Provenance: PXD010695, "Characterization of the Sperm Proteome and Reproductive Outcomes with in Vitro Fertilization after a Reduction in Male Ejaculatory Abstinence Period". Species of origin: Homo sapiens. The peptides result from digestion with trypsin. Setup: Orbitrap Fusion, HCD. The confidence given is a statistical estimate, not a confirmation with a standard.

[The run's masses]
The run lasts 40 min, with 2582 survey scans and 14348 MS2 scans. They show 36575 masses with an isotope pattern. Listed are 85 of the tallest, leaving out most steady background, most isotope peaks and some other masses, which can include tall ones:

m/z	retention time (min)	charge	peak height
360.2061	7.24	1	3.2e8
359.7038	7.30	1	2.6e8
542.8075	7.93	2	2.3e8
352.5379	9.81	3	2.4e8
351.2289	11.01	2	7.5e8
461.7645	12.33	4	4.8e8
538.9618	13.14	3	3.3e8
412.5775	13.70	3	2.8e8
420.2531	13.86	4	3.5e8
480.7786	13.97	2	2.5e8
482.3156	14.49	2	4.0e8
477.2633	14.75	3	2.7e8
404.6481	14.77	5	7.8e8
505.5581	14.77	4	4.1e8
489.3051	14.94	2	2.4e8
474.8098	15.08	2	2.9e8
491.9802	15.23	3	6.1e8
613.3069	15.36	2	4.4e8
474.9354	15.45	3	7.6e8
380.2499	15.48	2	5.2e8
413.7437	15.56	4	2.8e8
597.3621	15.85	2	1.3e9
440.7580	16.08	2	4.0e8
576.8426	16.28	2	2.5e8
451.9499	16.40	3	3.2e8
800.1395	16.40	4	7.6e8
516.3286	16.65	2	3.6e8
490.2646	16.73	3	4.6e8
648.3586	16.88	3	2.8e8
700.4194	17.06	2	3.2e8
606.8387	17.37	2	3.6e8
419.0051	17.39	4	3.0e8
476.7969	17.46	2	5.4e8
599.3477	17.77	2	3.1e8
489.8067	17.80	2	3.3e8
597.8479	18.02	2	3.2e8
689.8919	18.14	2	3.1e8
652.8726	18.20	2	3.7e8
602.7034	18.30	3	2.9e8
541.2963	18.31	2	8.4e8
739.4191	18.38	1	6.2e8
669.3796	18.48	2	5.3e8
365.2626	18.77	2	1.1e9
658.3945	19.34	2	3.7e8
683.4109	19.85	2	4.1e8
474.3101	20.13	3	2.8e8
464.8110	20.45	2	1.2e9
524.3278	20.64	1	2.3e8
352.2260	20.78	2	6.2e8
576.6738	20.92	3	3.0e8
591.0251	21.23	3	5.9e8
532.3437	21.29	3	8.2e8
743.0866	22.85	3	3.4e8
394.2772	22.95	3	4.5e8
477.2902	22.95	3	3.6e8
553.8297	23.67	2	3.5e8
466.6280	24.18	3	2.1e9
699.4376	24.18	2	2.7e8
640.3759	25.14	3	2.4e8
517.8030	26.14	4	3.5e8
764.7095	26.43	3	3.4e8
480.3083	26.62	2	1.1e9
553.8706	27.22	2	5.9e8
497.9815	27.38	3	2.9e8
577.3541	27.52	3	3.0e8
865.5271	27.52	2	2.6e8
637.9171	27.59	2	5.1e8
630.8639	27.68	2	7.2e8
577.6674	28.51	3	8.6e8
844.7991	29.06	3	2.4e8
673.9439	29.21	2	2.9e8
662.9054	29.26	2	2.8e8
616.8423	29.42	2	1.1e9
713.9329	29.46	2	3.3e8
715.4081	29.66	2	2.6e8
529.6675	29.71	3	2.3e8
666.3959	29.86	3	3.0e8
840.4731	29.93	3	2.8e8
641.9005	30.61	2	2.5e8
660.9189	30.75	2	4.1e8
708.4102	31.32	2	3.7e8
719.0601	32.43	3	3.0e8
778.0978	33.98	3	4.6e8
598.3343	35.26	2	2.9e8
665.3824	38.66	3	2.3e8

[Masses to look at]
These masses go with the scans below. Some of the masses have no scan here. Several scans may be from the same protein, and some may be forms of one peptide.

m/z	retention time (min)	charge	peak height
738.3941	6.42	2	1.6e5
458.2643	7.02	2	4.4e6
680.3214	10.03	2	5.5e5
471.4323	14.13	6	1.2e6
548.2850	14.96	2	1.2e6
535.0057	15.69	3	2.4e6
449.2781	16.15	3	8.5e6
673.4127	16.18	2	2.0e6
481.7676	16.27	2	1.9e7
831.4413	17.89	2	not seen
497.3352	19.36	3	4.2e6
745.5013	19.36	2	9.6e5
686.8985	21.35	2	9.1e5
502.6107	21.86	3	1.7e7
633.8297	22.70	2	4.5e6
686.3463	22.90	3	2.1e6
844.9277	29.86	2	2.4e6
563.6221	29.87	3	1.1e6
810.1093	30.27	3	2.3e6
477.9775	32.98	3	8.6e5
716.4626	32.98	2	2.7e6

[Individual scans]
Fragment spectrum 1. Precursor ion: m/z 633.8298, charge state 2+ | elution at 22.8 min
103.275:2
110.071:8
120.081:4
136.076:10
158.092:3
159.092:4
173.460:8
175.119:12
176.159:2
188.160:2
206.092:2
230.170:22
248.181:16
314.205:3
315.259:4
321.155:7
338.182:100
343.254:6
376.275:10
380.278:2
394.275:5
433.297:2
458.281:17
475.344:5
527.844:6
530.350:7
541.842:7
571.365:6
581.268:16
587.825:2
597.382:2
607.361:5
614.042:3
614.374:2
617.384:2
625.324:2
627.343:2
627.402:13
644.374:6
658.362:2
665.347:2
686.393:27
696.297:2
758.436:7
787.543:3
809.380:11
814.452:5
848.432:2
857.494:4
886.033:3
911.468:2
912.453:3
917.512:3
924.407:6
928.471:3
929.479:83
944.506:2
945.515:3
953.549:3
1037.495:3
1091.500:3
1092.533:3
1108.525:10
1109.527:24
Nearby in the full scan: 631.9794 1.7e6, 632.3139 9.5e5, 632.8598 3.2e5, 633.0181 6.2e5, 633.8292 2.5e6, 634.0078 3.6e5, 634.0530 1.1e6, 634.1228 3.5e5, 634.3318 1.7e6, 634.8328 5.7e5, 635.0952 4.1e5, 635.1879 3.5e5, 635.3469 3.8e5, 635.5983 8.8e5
Likeliest peptide: [+229.1629]-LDLDQDYR (prob. 0.99)
Protein: DNA dC->dU-editing enzyme APOBEC-3G (APOBEC3G, Q9HC16)
Annotated peaks:
imm Y: 136.076
y1-NH3: 158.092
y1: 175.119
cleaved tag: 230.170
a1: 315.259
y2-NH3: 321.155
y2: 338.182
b1: 343.254
b2: 458.281
b3: 571.365
y4: 581.268
b4: 686.393
y5: 696.297
y6: 809.380
b5: 814.452
b6-H2O: 911.468
b6-NH3: 912.453
y7: 924.407
b6: 929.479
b7: 1092.533

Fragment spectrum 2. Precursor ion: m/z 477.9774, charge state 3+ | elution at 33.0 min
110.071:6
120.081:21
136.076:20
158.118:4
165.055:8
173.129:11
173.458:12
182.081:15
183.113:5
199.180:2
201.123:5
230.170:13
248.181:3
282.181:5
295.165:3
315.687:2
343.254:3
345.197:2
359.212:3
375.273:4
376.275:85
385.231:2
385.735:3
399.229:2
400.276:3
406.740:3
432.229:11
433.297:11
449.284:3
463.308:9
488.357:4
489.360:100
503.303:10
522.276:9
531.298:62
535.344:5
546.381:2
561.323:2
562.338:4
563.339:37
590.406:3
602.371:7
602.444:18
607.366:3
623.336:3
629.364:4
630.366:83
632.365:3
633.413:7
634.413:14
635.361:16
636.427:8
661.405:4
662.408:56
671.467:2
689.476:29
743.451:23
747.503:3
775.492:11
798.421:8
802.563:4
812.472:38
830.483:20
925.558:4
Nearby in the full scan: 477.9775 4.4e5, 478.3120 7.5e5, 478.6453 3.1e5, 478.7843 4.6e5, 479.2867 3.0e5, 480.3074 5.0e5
Likeliest peptide: [+229.1629]-DSVVLSLLK[+229.1629] (prob. 0.99)
Protein: Centromere/kinetochore protein zw10 homolog (ZW10, O43264)
Annotated peaks:
int. LS-CO: 173.129
int. LS-H2O: 183.113
int. LS: 201.123
cleaved tag: 230.170
b1: 345.197
y1: 376.275
b2: 432.229
y2: 489.360
a3: 503.303
b3: 531.298
a4: 602.371
y3: 602.444
b4: 630.366
y4-H2O: 671.467
y4: 689.476
b5: 743.451
y5: 802.563
b6-H2O: 812.472
b6: 830.483
b7-H2O: 925.558

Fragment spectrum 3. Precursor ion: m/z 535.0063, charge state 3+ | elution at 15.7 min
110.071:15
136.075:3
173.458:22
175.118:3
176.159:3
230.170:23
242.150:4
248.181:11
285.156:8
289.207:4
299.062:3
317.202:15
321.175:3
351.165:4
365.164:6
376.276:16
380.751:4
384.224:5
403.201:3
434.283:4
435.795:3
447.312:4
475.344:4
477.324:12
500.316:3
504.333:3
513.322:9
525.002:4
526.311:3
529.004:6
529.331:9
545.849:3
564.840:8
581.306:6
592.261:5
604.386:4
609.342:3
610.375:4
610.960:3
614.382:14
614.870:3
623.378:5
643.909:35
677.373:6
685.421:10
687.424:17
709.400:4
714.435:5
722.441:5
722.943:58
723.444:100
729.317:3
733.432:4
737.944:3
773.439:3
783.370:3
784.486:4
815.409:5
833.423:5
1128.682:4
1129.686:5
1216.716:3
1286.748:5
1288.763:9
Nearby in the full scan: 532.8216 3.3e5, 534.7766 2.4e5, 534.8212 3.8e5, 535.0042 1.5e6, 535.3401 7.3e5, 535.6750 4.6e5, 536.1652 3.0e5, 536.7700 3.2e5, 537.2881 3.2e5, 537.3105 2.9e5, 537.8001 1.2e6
Likeliest peptide: [+229.1629]-SPVK[+229.1629]EEVK[+229.1629] (prob. 0.99)
Protein: Neurofilament heavy polypeptide (NEFH, P12036)
Annotated peaks:
cleaved tag: 230.170
a1: 289.207
b1: 317.202
y1: 376.276
b4 2+: 435.795
y2: 475.344
b5 2+: 500.316
b3: 513.322
p-H2O 3+: 529.004
p-NH3 3+: 529.331
y5 2+: 545.849
b6 2+: 564.840
y3: 604.386
b7 2+: 614.382
y7 2+: 643.909
y4: 733.432
b6: 1128.682
b6 isotope: 1129.686

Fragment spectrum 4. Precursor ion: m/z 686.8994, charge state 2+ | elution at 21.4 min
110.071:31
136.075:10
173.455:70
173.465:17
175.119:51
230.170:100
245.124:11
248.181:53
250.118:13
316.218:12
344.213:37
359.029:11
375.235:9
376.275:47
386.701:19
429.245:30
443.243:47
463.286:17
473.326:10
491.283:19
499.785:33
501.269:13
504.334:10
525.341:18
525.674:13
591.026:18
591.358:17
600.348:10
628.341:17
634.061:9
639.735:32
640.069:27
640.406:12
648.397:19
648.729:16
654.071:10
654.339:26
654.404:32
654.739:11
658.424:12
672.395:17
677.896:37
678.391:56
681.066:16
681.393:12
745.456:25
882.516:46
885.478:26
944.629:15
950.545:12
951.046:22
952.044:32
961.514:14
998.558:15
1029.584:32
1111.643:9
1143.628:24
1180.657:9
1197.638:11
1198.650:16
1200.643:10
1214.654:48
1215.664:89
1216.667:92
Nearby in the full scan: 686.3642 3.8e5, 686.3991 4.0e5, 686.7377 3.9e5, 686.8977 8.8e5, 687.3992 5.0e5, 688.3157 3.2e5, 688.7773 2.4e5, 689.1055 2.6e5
Likeliest peptide: [+229.1629]-NFHSGLLLSR (prob. 0.99)
Protein: Cilia- and flagella- associated protein 210 (CFAP210, Q0VFZ6)
Annotated peaks:
imm H: 110.071
y1: 175.119
cleaved tag: 230.170
y2-NH3: 245.124
a1: 316.218
b1: 344.213
y3: 375.235
b5 2+: 386.701
b6 2+: 443.243
a2: 463.286
b2: 491.283
b7 2+: 499.785
a3: 600.348
b3: 628.341
y6: 658.424
p-H2O 2+: 677.896
p-NH3 2+: 678.391
y7: 745.456
y8: 882.516
b6: 885.478
b7: 998.558
y9: 1029.584
b8: 1111.643

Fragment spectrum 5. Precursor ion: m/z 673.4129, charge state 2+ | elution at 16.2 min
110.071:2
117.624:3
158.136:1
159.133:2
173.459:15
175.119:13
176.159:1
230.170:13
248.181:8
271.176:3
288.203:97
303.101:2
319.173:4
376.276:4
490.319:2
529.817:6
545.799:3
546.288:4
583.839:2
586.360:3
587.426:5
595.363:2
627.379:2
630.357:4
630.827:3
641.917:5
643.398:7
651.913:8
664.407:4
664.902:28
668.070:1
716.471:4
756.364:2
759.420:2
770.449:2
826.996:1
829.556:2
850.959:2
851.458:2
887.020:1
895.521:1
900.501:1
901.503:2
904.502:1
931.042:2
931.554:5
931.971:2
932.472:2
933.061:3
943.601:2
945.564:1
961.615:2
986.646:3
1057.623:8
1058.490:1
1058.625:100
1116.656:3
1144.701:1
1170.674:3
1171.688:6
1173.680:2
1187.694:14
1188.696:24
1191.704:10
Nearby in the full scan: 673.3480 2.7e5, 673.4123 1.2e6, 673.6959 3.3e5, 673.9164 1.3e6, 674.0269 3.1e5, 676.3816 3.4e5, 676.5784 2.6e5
Likeliest peptide: [+229.1629]-K[+229.1629]ELNDIR (prob. 0.95)
Protein: STE20/SPS1-related proline-alanine-rich protein kinase (STK39, Q9UEW8) (or a close relative)
Annotated peaks:
y1: 175.119
cleaved tag: 230.170
y2-NH3: 271.176
y2: 288.203
b5 2+: 529.817
b6 2+: 586.360
b1: 587.426
y5: 630.357
p-H2O 2+: 664.407
p-NH3 2+: 664.902
b2: 716.471
b3: 829.556
b4: 943.601
b5: 1058.625

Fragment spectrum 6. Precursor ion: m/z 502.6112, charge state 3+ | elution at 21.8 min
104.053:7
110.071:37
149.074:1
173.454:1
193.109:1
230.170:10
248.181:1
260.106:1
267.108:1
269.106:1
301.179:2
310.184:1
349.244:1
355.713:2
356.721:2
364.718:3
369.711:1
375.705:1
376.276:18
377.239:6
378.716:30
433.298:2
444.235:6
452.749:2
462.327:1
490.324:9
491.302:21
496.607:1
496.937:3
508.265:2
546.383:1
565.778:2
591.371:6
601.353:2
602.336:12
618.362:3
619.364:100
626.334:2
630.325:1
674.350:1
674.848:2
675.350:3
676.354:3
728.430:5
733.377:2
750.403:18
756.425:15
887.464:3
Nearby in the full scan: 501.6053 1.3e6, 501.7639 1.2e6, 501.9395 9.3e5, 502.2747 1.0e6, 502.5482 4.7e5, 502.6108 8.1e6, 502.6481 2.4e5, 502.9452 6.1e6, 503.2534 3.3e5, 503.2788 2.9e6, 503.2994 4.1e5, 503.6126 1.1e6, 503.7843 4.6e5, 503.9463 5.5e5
Likeliest peptide: [+229.1629]-FLEHMQDK[+229.1629] (prob. 0.99)
Protein: Cilia- and flagella- associated protein 210 (CFAP210, Q0VFZ6)
Annotated peaks:
imm M: 104.053
imm H: 110.071
cleaved tag: 230.170
int. MQ: 260.106
int. EH: 267.108
int. HM: 269.106
y3-H2O 2+: 301.179
y3 2+: 310.184
a1: 349.244
b4-H2O 2+: 369.711
y4 2+: 375.705
y1: 376.276
b1: 377.239
b4 2+: 378.716
b5 2+: 444.235
a2: 462.327
b2: 490.324
y2: 491.302
p-H2O 3+: 496.607
p-NH3 3+: 496.937
b6 2+: 508.265
b7 2+: 565.778
a3: 591.371
b3-H2O: 601.353
y3-NH3: 602.336
b3: 619.364
a4: 728.430
y4-NH3: 733.377
y4: 750.403
b4: 756.425
b5: 887.464

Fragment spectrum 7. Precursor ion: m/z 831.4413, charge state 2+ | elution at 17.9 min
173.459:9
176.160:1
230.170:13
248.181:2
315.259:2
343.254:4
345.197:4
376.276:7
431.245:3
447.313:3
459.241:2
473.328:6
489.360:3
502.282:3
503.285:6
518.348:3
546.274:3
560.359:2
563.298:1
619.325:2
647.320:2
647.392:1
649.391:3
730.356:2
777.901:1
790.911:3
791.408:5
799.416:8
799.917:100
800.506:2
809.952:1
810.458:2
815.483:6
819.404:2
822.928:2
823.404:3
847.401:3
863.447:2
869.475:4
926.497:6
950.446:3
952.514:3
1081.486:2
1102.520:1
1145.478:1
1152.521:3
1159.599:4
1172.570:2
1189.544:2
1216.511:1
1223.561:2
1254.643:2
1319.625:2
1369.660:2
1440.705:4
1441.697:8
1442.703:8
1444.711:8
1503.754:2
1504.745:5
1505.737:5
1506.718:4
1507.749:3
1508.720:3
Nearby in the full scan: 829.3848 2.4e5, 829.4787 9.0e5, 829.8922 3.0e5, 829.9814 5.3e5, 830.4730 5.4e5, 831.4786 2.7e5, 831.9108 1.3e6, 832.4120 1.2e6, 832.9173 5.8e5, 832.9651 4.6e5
Likeliest peptide: [+229.1629]-LC[+57.0215]PSC[+57.0215]PASSPK[+229.1629] (prob. 0.90)
Protein: Insulin receptor substrate 2 (IRS2, Q9Y4H2)
Annotated peaks:
cleaved tag: 230.170
a1: 315.259
b1: 343.254
y1: 376.276
y2: 473.328
b2: 503.285
y3: 560.359
y4: 647.392
y6: 815.483
a5: 819.404
p-NH3 2+: 822.928
b5: 847.401
b8: 1102.520
y9: 1159.599
b9: 1189.544
y10: 1319.625

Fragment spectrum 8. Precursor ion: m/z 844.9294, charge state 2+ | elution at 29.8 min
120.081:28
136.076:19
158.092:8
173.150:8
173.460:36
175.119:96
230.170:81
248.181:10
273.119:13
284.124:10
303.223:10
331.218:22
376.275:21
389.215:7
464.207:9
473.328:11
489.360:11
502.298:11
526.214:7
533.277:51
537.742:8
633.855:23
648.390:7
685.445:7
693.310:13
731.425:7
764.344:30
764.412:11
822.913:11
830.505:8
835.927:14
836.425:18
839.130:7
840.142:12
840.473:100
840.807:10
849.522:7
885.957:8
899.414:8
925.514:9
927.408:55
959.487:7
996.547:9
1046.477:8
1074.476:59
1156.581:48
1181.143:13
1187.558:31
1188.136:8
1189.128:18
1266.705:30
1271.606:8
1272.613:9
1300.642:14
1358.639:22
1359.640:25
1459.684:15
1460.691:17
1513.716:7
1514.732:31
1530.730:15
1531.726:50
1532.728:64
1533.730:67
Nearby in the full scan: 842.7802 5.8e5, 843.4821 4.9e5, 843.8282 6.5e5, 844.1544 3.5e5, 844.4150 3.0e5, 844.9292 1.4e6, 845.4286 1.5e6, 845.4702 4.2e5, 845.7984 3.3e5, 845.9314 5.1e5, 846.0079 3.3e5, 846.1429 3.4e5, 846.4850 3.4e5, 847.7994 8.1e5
Likeliest peptide: [+229.1629]-TSDC[+57.0215]AYFILVDR (prob. 0.99)
Protein: Sphingomyelin phosphodiesterase 4 (SMPD4, Q9NXE4)
Annotated peaks:
imm F: 120.081
imm Y: 136.076
y1-NH3: 158.092
y1: 175.119
cleaved tag: 230.170
y2-NH3: 273.119
a1: 303.223
b1: 331.218
y3: 389.215
y4: 502.298
b3: 533.277
b4: 693.310
b5: 764.344
p-H2O 2+: 835.927
p-H2O 2+ isotope: 836.425
a6: 899.414
y7: 925.514
b6: 927.408
y8: 996.547
a7: 1046.477
b7: 1074.476
y9: 1156.581
b8: 1187.558
y10: 1271.606
y10 isotope: 1272.613
b9: 1300.642
y11: 1358.639
y11 isotope: 1359.640
b11: 1514.732

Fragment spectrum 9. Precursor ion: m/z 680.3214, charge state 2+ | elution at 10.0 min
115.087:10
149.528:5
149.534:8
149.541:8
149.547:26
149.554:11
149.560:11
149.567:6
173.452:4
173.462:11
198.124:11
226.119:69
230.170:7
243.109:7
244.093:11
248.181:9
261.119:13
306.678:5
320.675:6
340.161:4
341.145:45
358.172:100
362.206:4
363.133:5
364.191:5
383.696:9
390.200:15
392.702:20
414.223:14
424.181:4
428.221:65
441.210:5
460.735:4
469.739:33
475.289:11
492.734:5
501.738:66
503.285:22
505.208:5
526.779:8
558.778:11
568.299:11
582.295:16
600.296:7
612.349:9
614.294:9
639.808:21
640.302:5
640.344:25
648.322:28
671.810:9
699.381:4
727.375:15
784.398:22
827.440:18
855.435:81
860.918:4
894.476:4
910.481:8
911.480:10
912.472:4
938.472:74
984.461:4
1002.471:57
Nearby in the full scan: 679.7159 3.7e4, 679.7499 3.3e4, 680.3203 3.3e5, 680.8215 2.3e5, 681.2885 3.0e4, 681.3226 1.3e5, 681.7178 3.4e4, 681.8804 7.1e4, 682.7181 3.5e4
Likeliest peptide: none found

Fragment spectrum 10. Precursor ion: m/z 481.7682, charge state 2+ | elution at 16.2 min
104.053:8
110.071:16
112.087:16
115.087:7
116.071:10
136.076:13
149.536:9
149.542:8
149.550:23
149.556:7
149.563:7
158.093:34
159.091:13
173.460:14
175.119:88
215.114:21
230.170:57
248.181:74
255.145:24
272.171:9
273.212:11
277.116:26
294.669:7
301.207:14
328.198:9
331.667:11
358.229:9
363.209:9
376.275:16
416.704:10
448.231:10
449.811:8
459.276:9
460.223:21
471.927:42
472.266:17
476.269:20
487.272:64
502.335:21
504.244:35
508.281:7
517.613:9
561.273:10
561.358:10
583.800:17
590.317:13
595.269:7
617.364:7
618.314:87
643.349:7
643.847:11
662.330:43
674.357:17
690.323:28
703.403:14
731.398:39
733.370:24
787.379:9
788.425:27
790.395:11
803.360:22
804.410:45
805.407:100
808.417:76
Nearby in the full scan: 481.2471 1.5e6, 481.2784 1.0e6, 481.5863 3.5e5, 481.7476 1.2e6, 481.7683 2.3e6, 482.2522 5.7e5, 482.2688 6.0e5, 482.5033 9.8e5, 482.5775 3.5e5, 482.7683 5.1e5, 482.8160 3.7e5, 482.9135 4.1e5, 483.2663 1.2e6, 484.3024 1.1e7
Likeliest peptide: [+229.1629]-AGEMLGR (prob. 0.98)
Protein: N-acetyl-D-glucosamine kinase (NAGK, Q9UJ70)
Annotated peaks:
imm M: 104.053
imm R-NH3: 112.087
y1-NH3: 158.093
y1: 175.119
y2-NH3: 215.114
cleaved tag: 230.170
a1: 273.212
b1: 301.207
y3-NH3: 328.198
y6 2+: 331.667
b2: 358.229
a3: 459.276
y4: 476.269
b3: 487.272
a4: 590.317
b4: 618.314
y6: 662.330
a5: 703.403
b5: 731.398
b6: 788.425

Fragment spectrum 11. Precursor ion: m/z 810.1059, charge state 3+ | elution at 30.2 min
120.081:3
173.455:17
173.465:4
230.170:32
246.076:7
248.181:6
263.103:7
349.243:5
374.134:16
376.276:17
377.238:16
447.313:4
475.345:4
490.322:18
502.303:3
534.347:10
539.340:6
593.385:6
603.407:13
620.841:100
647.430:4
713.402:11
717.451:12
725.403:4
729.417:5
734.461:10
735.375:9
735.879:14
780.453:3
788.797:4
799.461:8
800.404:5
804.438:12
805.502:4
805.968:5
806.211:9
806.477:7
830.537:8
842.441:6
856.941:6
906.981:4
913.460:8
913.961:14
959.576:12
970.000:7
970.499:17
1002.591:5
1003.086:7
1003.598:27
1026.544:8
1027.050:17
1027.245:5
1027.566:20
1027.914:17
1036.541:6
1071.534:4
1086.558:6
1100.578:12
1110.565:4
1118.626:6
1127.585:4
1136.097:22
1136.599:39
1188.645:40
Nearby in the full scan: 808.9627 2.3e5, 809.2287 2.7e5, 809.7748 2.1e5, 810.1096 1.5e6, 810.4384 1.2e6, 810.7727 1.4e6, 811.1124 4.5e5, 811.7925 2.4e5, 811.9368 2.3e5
Likeliest peptide: [+229.1629]-FLINLEGGDIREESSYK[+229.1629] (prob. 0.99)
Protein: Isoleucine--tRNA ligase, mitochondrial (IARS2, Q9NSE4)
Annotated peaks:
imm F: 120.081
cleaved tag: 230.170
a1: 349.243
y1: 376.276
b1: 377.238
b2: 490.322
y2: 539.340
b3: 603.407
y8 2+: 620.841
y4: 713.402
b4: 717.451
b11 2+: 729.417
y11 2+: 735.375
y11 2+ isotope: 735.879
p-NH3 3+: 804.438
b5: 830.537
y5: 842.441
y14 2+: 913.460
y14 2+ isotope: 913.961
b6: 959.576
y15 2+: 970.000
y16 2+: 1026.544
y16 2+ isotope: 1027.050
y7-NH3: 1110.565
y7: 1127.585
b9: 1188.645

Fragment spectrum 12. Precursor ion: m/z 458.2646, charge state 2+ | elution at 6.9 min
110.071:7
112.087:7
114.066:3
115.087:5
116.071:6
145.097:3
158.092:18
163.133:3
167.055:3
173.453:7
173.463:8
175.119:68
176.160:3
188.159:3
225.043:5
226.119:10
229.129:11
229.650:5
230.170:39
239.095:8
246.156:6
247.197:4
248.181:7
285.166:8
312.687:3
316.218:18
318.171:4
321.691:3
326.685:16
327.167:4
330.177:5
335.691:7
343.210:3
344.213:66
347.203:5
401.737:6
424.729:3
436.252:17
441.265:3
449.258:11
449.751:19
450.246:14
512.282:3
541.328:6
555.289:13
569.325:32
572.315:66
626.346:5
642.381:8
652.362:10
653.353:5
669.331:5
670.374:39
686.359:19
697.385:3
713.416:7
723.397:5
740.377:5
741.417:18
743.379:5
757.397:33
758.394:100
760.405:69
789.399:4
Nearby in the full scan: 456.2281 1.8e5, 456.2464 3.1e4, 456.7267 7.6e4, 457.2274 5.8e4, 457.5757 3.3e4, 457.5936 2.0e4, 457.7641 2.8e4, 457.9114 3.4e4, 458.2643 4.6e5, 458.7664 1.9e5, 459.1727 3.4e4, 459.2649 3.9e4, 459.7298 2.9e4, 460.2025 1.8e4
Likeliest peptide: [+229.1629]-NAGPTAR (prob. 0.75)
Protein: C-X-C motif chemokine 16 (CXCL16, Q9H2A7), if the peptide is right
Annotated peaks:
imm R-NH3: 112.087
y1-NH3: 158.092
y1: 175.119
int. AGP: 226.119
y2-NH3: 229.129
cleaved tag: 230.170
y2: 246.156
a1: 316.218
int. AGPT: 327.167
y3-NH3: 330.177
b1: 344.213
y3: 347.203
p-H2O 2+: 449.258
p-NH3 2+: 449.751
a4: 541.328
y6-NH3: 555.289
b4: 569.325
y6: 572.315
a5: 642.381
b5-H2O: 652.362
b5: 670.374
b6-H2O: 723.397

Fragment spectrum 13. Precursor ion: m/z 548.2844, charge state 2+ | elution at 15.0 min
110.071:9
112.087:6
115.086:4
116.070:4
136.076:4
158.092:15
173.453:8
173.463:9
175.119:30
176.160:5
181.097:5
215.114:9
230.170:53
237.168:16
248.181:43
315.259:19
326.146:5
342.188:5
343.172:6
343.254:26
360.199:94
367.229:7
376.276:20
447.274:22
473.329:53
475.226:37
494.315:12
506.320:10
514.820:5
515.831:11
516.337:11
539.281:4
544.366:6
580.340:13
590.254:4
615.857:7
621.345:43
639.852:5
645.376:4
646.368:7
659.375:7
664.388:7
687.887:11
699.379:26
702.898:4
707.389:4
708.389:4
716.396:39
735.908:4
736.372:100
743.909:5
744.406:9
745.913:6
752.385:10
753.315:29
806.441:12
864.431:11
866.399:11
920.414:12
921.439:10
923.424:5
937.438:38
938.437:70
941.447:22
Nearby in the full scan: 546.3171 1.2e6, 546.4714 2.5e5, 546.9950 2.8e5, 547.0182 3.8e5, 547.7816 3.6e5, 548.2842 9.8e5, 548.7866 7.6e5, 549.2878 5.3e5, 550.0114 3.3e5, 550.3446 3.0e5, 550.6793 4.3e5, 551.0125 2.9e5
Likeliest peptide: [+229.1629]-IYDDQGR (prob. 0.99)
Protein: DNA dC->dU-editing enzyme APOBEC-3G (APOBEC3G, Q9HC16)
Annotated peaks:
imm R-NH3: 112.087
imm Y: 136.076
y1-NH3: 158.092
y1: 175.119
y2-NH3: 215.114
cleaved tag: 230.170
a1: 315.259
y3-H2O: 342.188
y3-NH3: 343.172
b1: 343.254
y3: 360.199
y4: 475.226
b2: 506.320
p-H2O 2+: 539.281
y5: 590.254
b3: 621.345
b4: 736.372
y6: 753.315
b5: 864.431

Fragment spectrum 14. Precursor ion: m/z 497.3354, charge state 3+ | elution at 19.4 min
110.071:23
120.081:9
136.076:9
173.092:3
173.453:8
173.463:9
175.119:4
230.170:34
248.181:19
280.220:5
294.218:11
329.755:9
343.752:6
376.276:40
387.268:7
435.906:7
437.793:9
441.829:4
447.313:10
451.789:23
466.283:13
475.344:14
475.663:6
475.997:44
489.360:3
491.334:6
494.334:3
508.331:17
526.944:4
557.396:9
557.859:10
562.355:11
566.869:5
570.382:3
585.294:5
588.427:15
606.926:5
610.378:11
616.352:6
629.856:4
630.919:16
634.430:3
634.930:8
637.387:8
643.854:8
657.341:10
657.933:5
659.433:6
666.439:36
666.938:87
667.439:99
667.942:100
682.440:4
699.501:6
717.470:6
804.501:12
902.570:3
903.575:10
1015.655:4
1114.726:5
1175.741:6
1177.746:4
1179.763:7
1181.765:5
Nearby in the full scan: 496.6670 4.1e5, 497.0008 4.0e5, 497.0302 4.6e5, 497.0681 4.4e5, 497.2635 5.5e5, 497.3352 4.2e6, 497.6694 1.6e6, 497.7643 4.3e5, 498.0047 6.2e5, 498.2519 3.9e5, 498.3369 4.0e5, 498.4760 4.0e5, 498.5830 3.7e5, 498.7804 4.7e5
Likeliest peptide: [+229.1629]-K[+229.1629]VSELVK[+229.1629] (prob. 0.99)
Protein: Lysophospholipase D GDPD1 (GDPD1, Q8N9F7)
Annotated peaks:
cleaved tag: 230.170
b1 2+: 294.218
b2 2+: 343.752
y1: 376.276
b3 2+: 387.268
b4 2+: 451.789
y2: 475.344
p-H2O 3+: 491.334
b5 2+: 508.331
y3: 588.427
y4: 717.470
y5: 804.501
b4: 902.570
y6: 903.575
b5: 1015.655
b6: 1114.726

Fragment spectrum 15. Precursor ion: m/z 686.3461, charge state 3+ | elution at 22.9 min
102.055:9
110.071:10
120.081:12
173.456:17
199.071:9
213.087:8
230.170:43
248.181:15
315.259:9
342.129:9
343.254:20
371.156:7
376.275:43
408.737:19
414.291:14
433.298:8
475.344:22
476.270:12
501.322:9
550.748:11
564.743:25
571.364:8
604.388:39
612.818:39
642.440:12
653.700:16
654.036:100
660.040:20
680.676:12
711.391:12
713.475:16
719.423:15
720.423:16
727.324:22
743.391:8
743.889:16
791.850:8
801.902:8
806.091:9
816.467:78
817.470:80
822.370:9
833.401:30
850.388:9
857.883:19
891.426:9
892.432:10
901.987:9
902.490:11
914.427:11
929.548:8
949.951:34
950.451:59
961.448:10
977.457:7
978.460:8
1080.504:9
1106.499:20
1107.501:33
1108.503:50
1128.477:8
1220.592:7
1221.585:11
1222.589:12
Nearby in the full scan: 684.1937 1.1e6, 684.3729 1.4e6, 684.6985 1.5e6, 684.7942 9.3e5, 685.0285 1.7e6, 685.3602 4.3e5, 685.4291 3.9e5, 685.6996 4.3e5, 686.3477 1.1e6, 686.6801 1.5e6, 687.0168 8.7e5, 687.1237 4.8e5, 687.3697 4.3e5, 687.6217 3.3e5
Likeliest peptide: [+229.1629]-LASGC[+57.0215]DGSEIPDEVK[+229.1629] + a sodium ion in place of a proton (+21.982 Da) (site open) (prob. 0.90)
Protein: STE20/SPS1-related proline-alanine-rich protein kinase (STK39, Q9UEW8)
Annotated peaks:
imm E: 102.055
cleaved tag: 230.170
a1: 315.259
int. PDE: 342.129
b1: 343.254
y1: 376.275
y5 2+: 408.737
b2: 414.291
y2: 475.344
b3: 501.322
y3: 604.388
y9 2+: 612.818
p-NH3 3+: 680.676
y5: 816.467
y5 isotope: 817.470
y13 2+: 822.370
b6: 833.401
y14 2+: 857.883
y6: 929.548
b8: 977.457
b8 isotope: 978.460
b9: 1128.477

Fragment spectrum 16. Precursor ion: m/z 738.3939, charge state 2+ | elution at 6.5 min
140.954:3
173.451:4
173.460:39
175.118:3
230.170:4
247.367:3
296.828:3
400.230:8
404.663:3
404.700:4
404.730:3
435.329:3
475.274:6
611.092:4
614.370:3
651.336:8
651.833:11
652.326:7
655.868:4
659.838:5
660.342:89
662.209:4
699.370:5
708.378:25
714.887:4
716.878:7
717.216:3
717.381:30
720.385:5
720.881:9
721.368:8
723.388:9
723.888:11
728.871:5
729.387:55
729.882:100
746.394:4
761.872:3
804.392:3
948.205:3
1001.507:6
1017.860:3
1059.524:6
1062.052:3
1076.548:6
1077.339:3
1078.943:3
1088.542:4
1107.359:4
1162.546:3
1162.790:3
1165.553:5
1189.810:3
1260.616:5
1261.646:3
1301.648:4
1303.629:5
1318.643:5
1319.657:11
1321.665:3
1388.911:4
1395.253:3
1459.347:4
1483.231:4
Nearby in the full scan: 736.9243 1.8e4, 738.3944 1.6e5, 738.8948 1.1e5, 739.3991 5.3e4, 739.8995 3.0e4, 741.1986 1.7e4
Likeliest peptide: [+229.1629]-GTSPSSSSRPQR (prob. 0.90)
Protein: Nuclear pore complex protein Nup93 (NUP93, Q8N1F7)
Annotated peaks:
y1: 175.118
cleaved tag: 230.170
y3: 400.230
b3: 475.274
b11 2+: 651.336
b11 2+ isotope: 651.833
p-H2O 2+: 729.387
p-NH3 2+: 729.882
b6: 746.394
y9: 1001.507
b9-NH3: 1059.524
b9: 1076.548
y10: 1088.542
b11: 1301.648

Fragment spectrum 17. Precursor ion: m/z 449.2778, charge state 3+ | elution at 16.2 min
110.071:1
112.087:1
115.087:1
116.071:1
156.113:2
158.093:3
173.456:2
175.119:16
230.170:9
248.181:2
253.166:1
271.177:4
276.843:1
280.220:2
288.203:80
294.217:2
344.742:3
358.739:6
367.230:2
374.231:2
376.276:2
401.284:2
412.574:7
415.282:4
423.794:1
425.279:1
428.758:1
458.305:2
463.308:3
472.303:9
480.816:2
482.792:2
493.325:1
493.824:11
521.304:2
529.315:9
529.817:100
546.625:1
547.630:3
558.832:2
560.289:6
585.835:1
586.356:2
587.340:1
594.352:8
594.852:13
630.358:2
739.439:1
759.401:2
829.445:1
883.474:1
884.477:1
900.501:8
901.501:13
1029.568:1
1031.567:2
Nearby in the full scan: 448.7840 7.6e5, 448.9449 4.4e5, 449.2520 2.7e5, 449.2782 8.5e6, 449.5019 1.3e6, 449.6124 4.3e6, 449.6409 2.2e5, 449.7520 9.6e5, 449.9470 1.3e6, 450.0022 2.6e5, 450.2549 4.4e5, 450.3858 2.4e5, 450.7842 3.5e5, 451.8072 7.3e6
The same neutral mass as scan 5, at another charge and at about the same time. Recurring here: scan 5's b5 2+, b6 2+, y1, y2 and y5.
Likeliest peptide: [+229.1629]-K[+229.1629]ELNDIR (prob. 0.99)
Protein: STE20/SPS1-related proline-alanine-rich protein kinase (STK39, Q9UEW8) (or a close relative)
Annotated peaks:
imm R-NH3: 112.087
y1-NH3: 158.093
y1: 175.119
cleaved tag: 230.170
y2-NH3: 271.177
y2: 288.203
b1 2+: 294.217
b2 2+: 358.739
b3 2+: 415.282
b4 2+: 472.303
b5-NH3 2+: 521.304
b5 2+: 529.817
b6 2+: 586.356
y5: 630.358
y6: 759.401

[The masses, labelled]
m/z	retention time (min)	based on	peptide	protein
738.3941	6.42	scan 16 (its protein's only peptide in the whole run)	[+229.1629]-GTSPSSSSRPQR	NUP93 (rests on one peptide)
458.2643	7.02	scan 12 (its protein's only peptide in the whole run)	[+229.1629]-NAGPTAR (uncertain)	CXCL16, if the peptide is right (rests on one peptide)
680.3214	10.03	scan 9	unknown	-
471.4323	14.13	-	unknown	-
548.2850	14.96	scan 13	[+229.1629]-IYDDQGR	APOBEC3G
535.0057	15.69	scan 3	[+229.1629]-SPVK[+229.1629]EEVK[+229.1629]	NEFH
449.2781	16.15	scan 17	[+229.1629]-K[+229.1629]ELNDIR	STK39 (or a close relative)
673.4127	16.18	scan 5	[+229.1629]-K[+229.1629]ELNDIR	STK39 (or a close relative)
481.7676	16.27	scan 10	[+229.1629]-AGEMLGR	NAGK
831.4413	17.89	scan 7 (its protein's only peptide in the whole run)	[+229.1629]-LC[+57.0215]PSC[+57.0215]PASSPK[+229.1629]	IRS2 (rests on one peptide)
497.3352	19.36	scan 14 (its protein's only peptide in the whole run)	[+229.1629]-K[+229.1629]VSELVK[+229.1629]	GDPD1 (rests on one peptide)
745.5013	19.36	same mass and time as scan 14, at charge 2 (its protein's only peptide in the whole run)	[+229.1629]-K[+229.1629]VSELVK[+229.1629]	GDPD1 (rests on one peptide)
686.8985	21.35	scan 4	[+229.1629]-NFHSGLLLSR	CFAP210
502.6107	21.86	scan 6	[+229.1629]-FLEHMQDK[+229.1629]	CFAP210
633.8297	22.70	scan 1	[+229.1629]-LDLDQDYR	APOBEC3G
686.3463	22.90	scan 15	[+229.1629]-LASGC[+57.0215]DGSEIPDEVK[+229.1629] with a sodium ion in place of a proton (+21.982 Da) (unlocalised)	STK39
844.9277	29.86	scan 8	[+229.1629]-TSDC[+57.0215]AYFILVDR	SMPD4
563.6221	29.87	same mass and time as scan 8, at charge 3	[+229.1629]-TSDC[+57.0215]AYFILVDR	SMPD4
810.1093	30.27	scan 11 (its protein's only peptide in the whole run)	[+229.1629]-FLINLEGGDIREESSYK[+229.1629]	IARS2 (rests on one peptide)
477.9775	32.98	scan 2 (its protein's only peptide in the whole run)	[+229.1629]-DSVVLSLLK[+229.1629]	ZW10 (rests on one peptide)
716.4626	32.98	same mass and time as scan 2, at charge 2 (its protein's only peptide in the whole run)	[+229.1629]-DSVVLSLLK[+229.1629]	ZW10 (rests on one peptide)

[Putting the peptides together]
- Scans 1 and 13: 2 peptides of DNA dC->dU-editing enzyme APOBEC-3G (APOBEC3G, Q9HC16). These scans cover residues 271-278 and 314-320 of its 384 residues.
- Scans 4 and 6: 2 peptides of Cilia- and flagella- associated protein 210 (CFAP210, Q0VFZ6). These scans cover residues 154-163 and 272-279 of its 552 residues.
- Scans 5, 15 and 17: 2 peptides of STE20/SPS1-related proline-alanine-rich protein kinase (STK39, Q9UEW8). These scans cover residues 463-469 and 521-535 of its 545 residues. 1 of the peptides could also come from a close relative.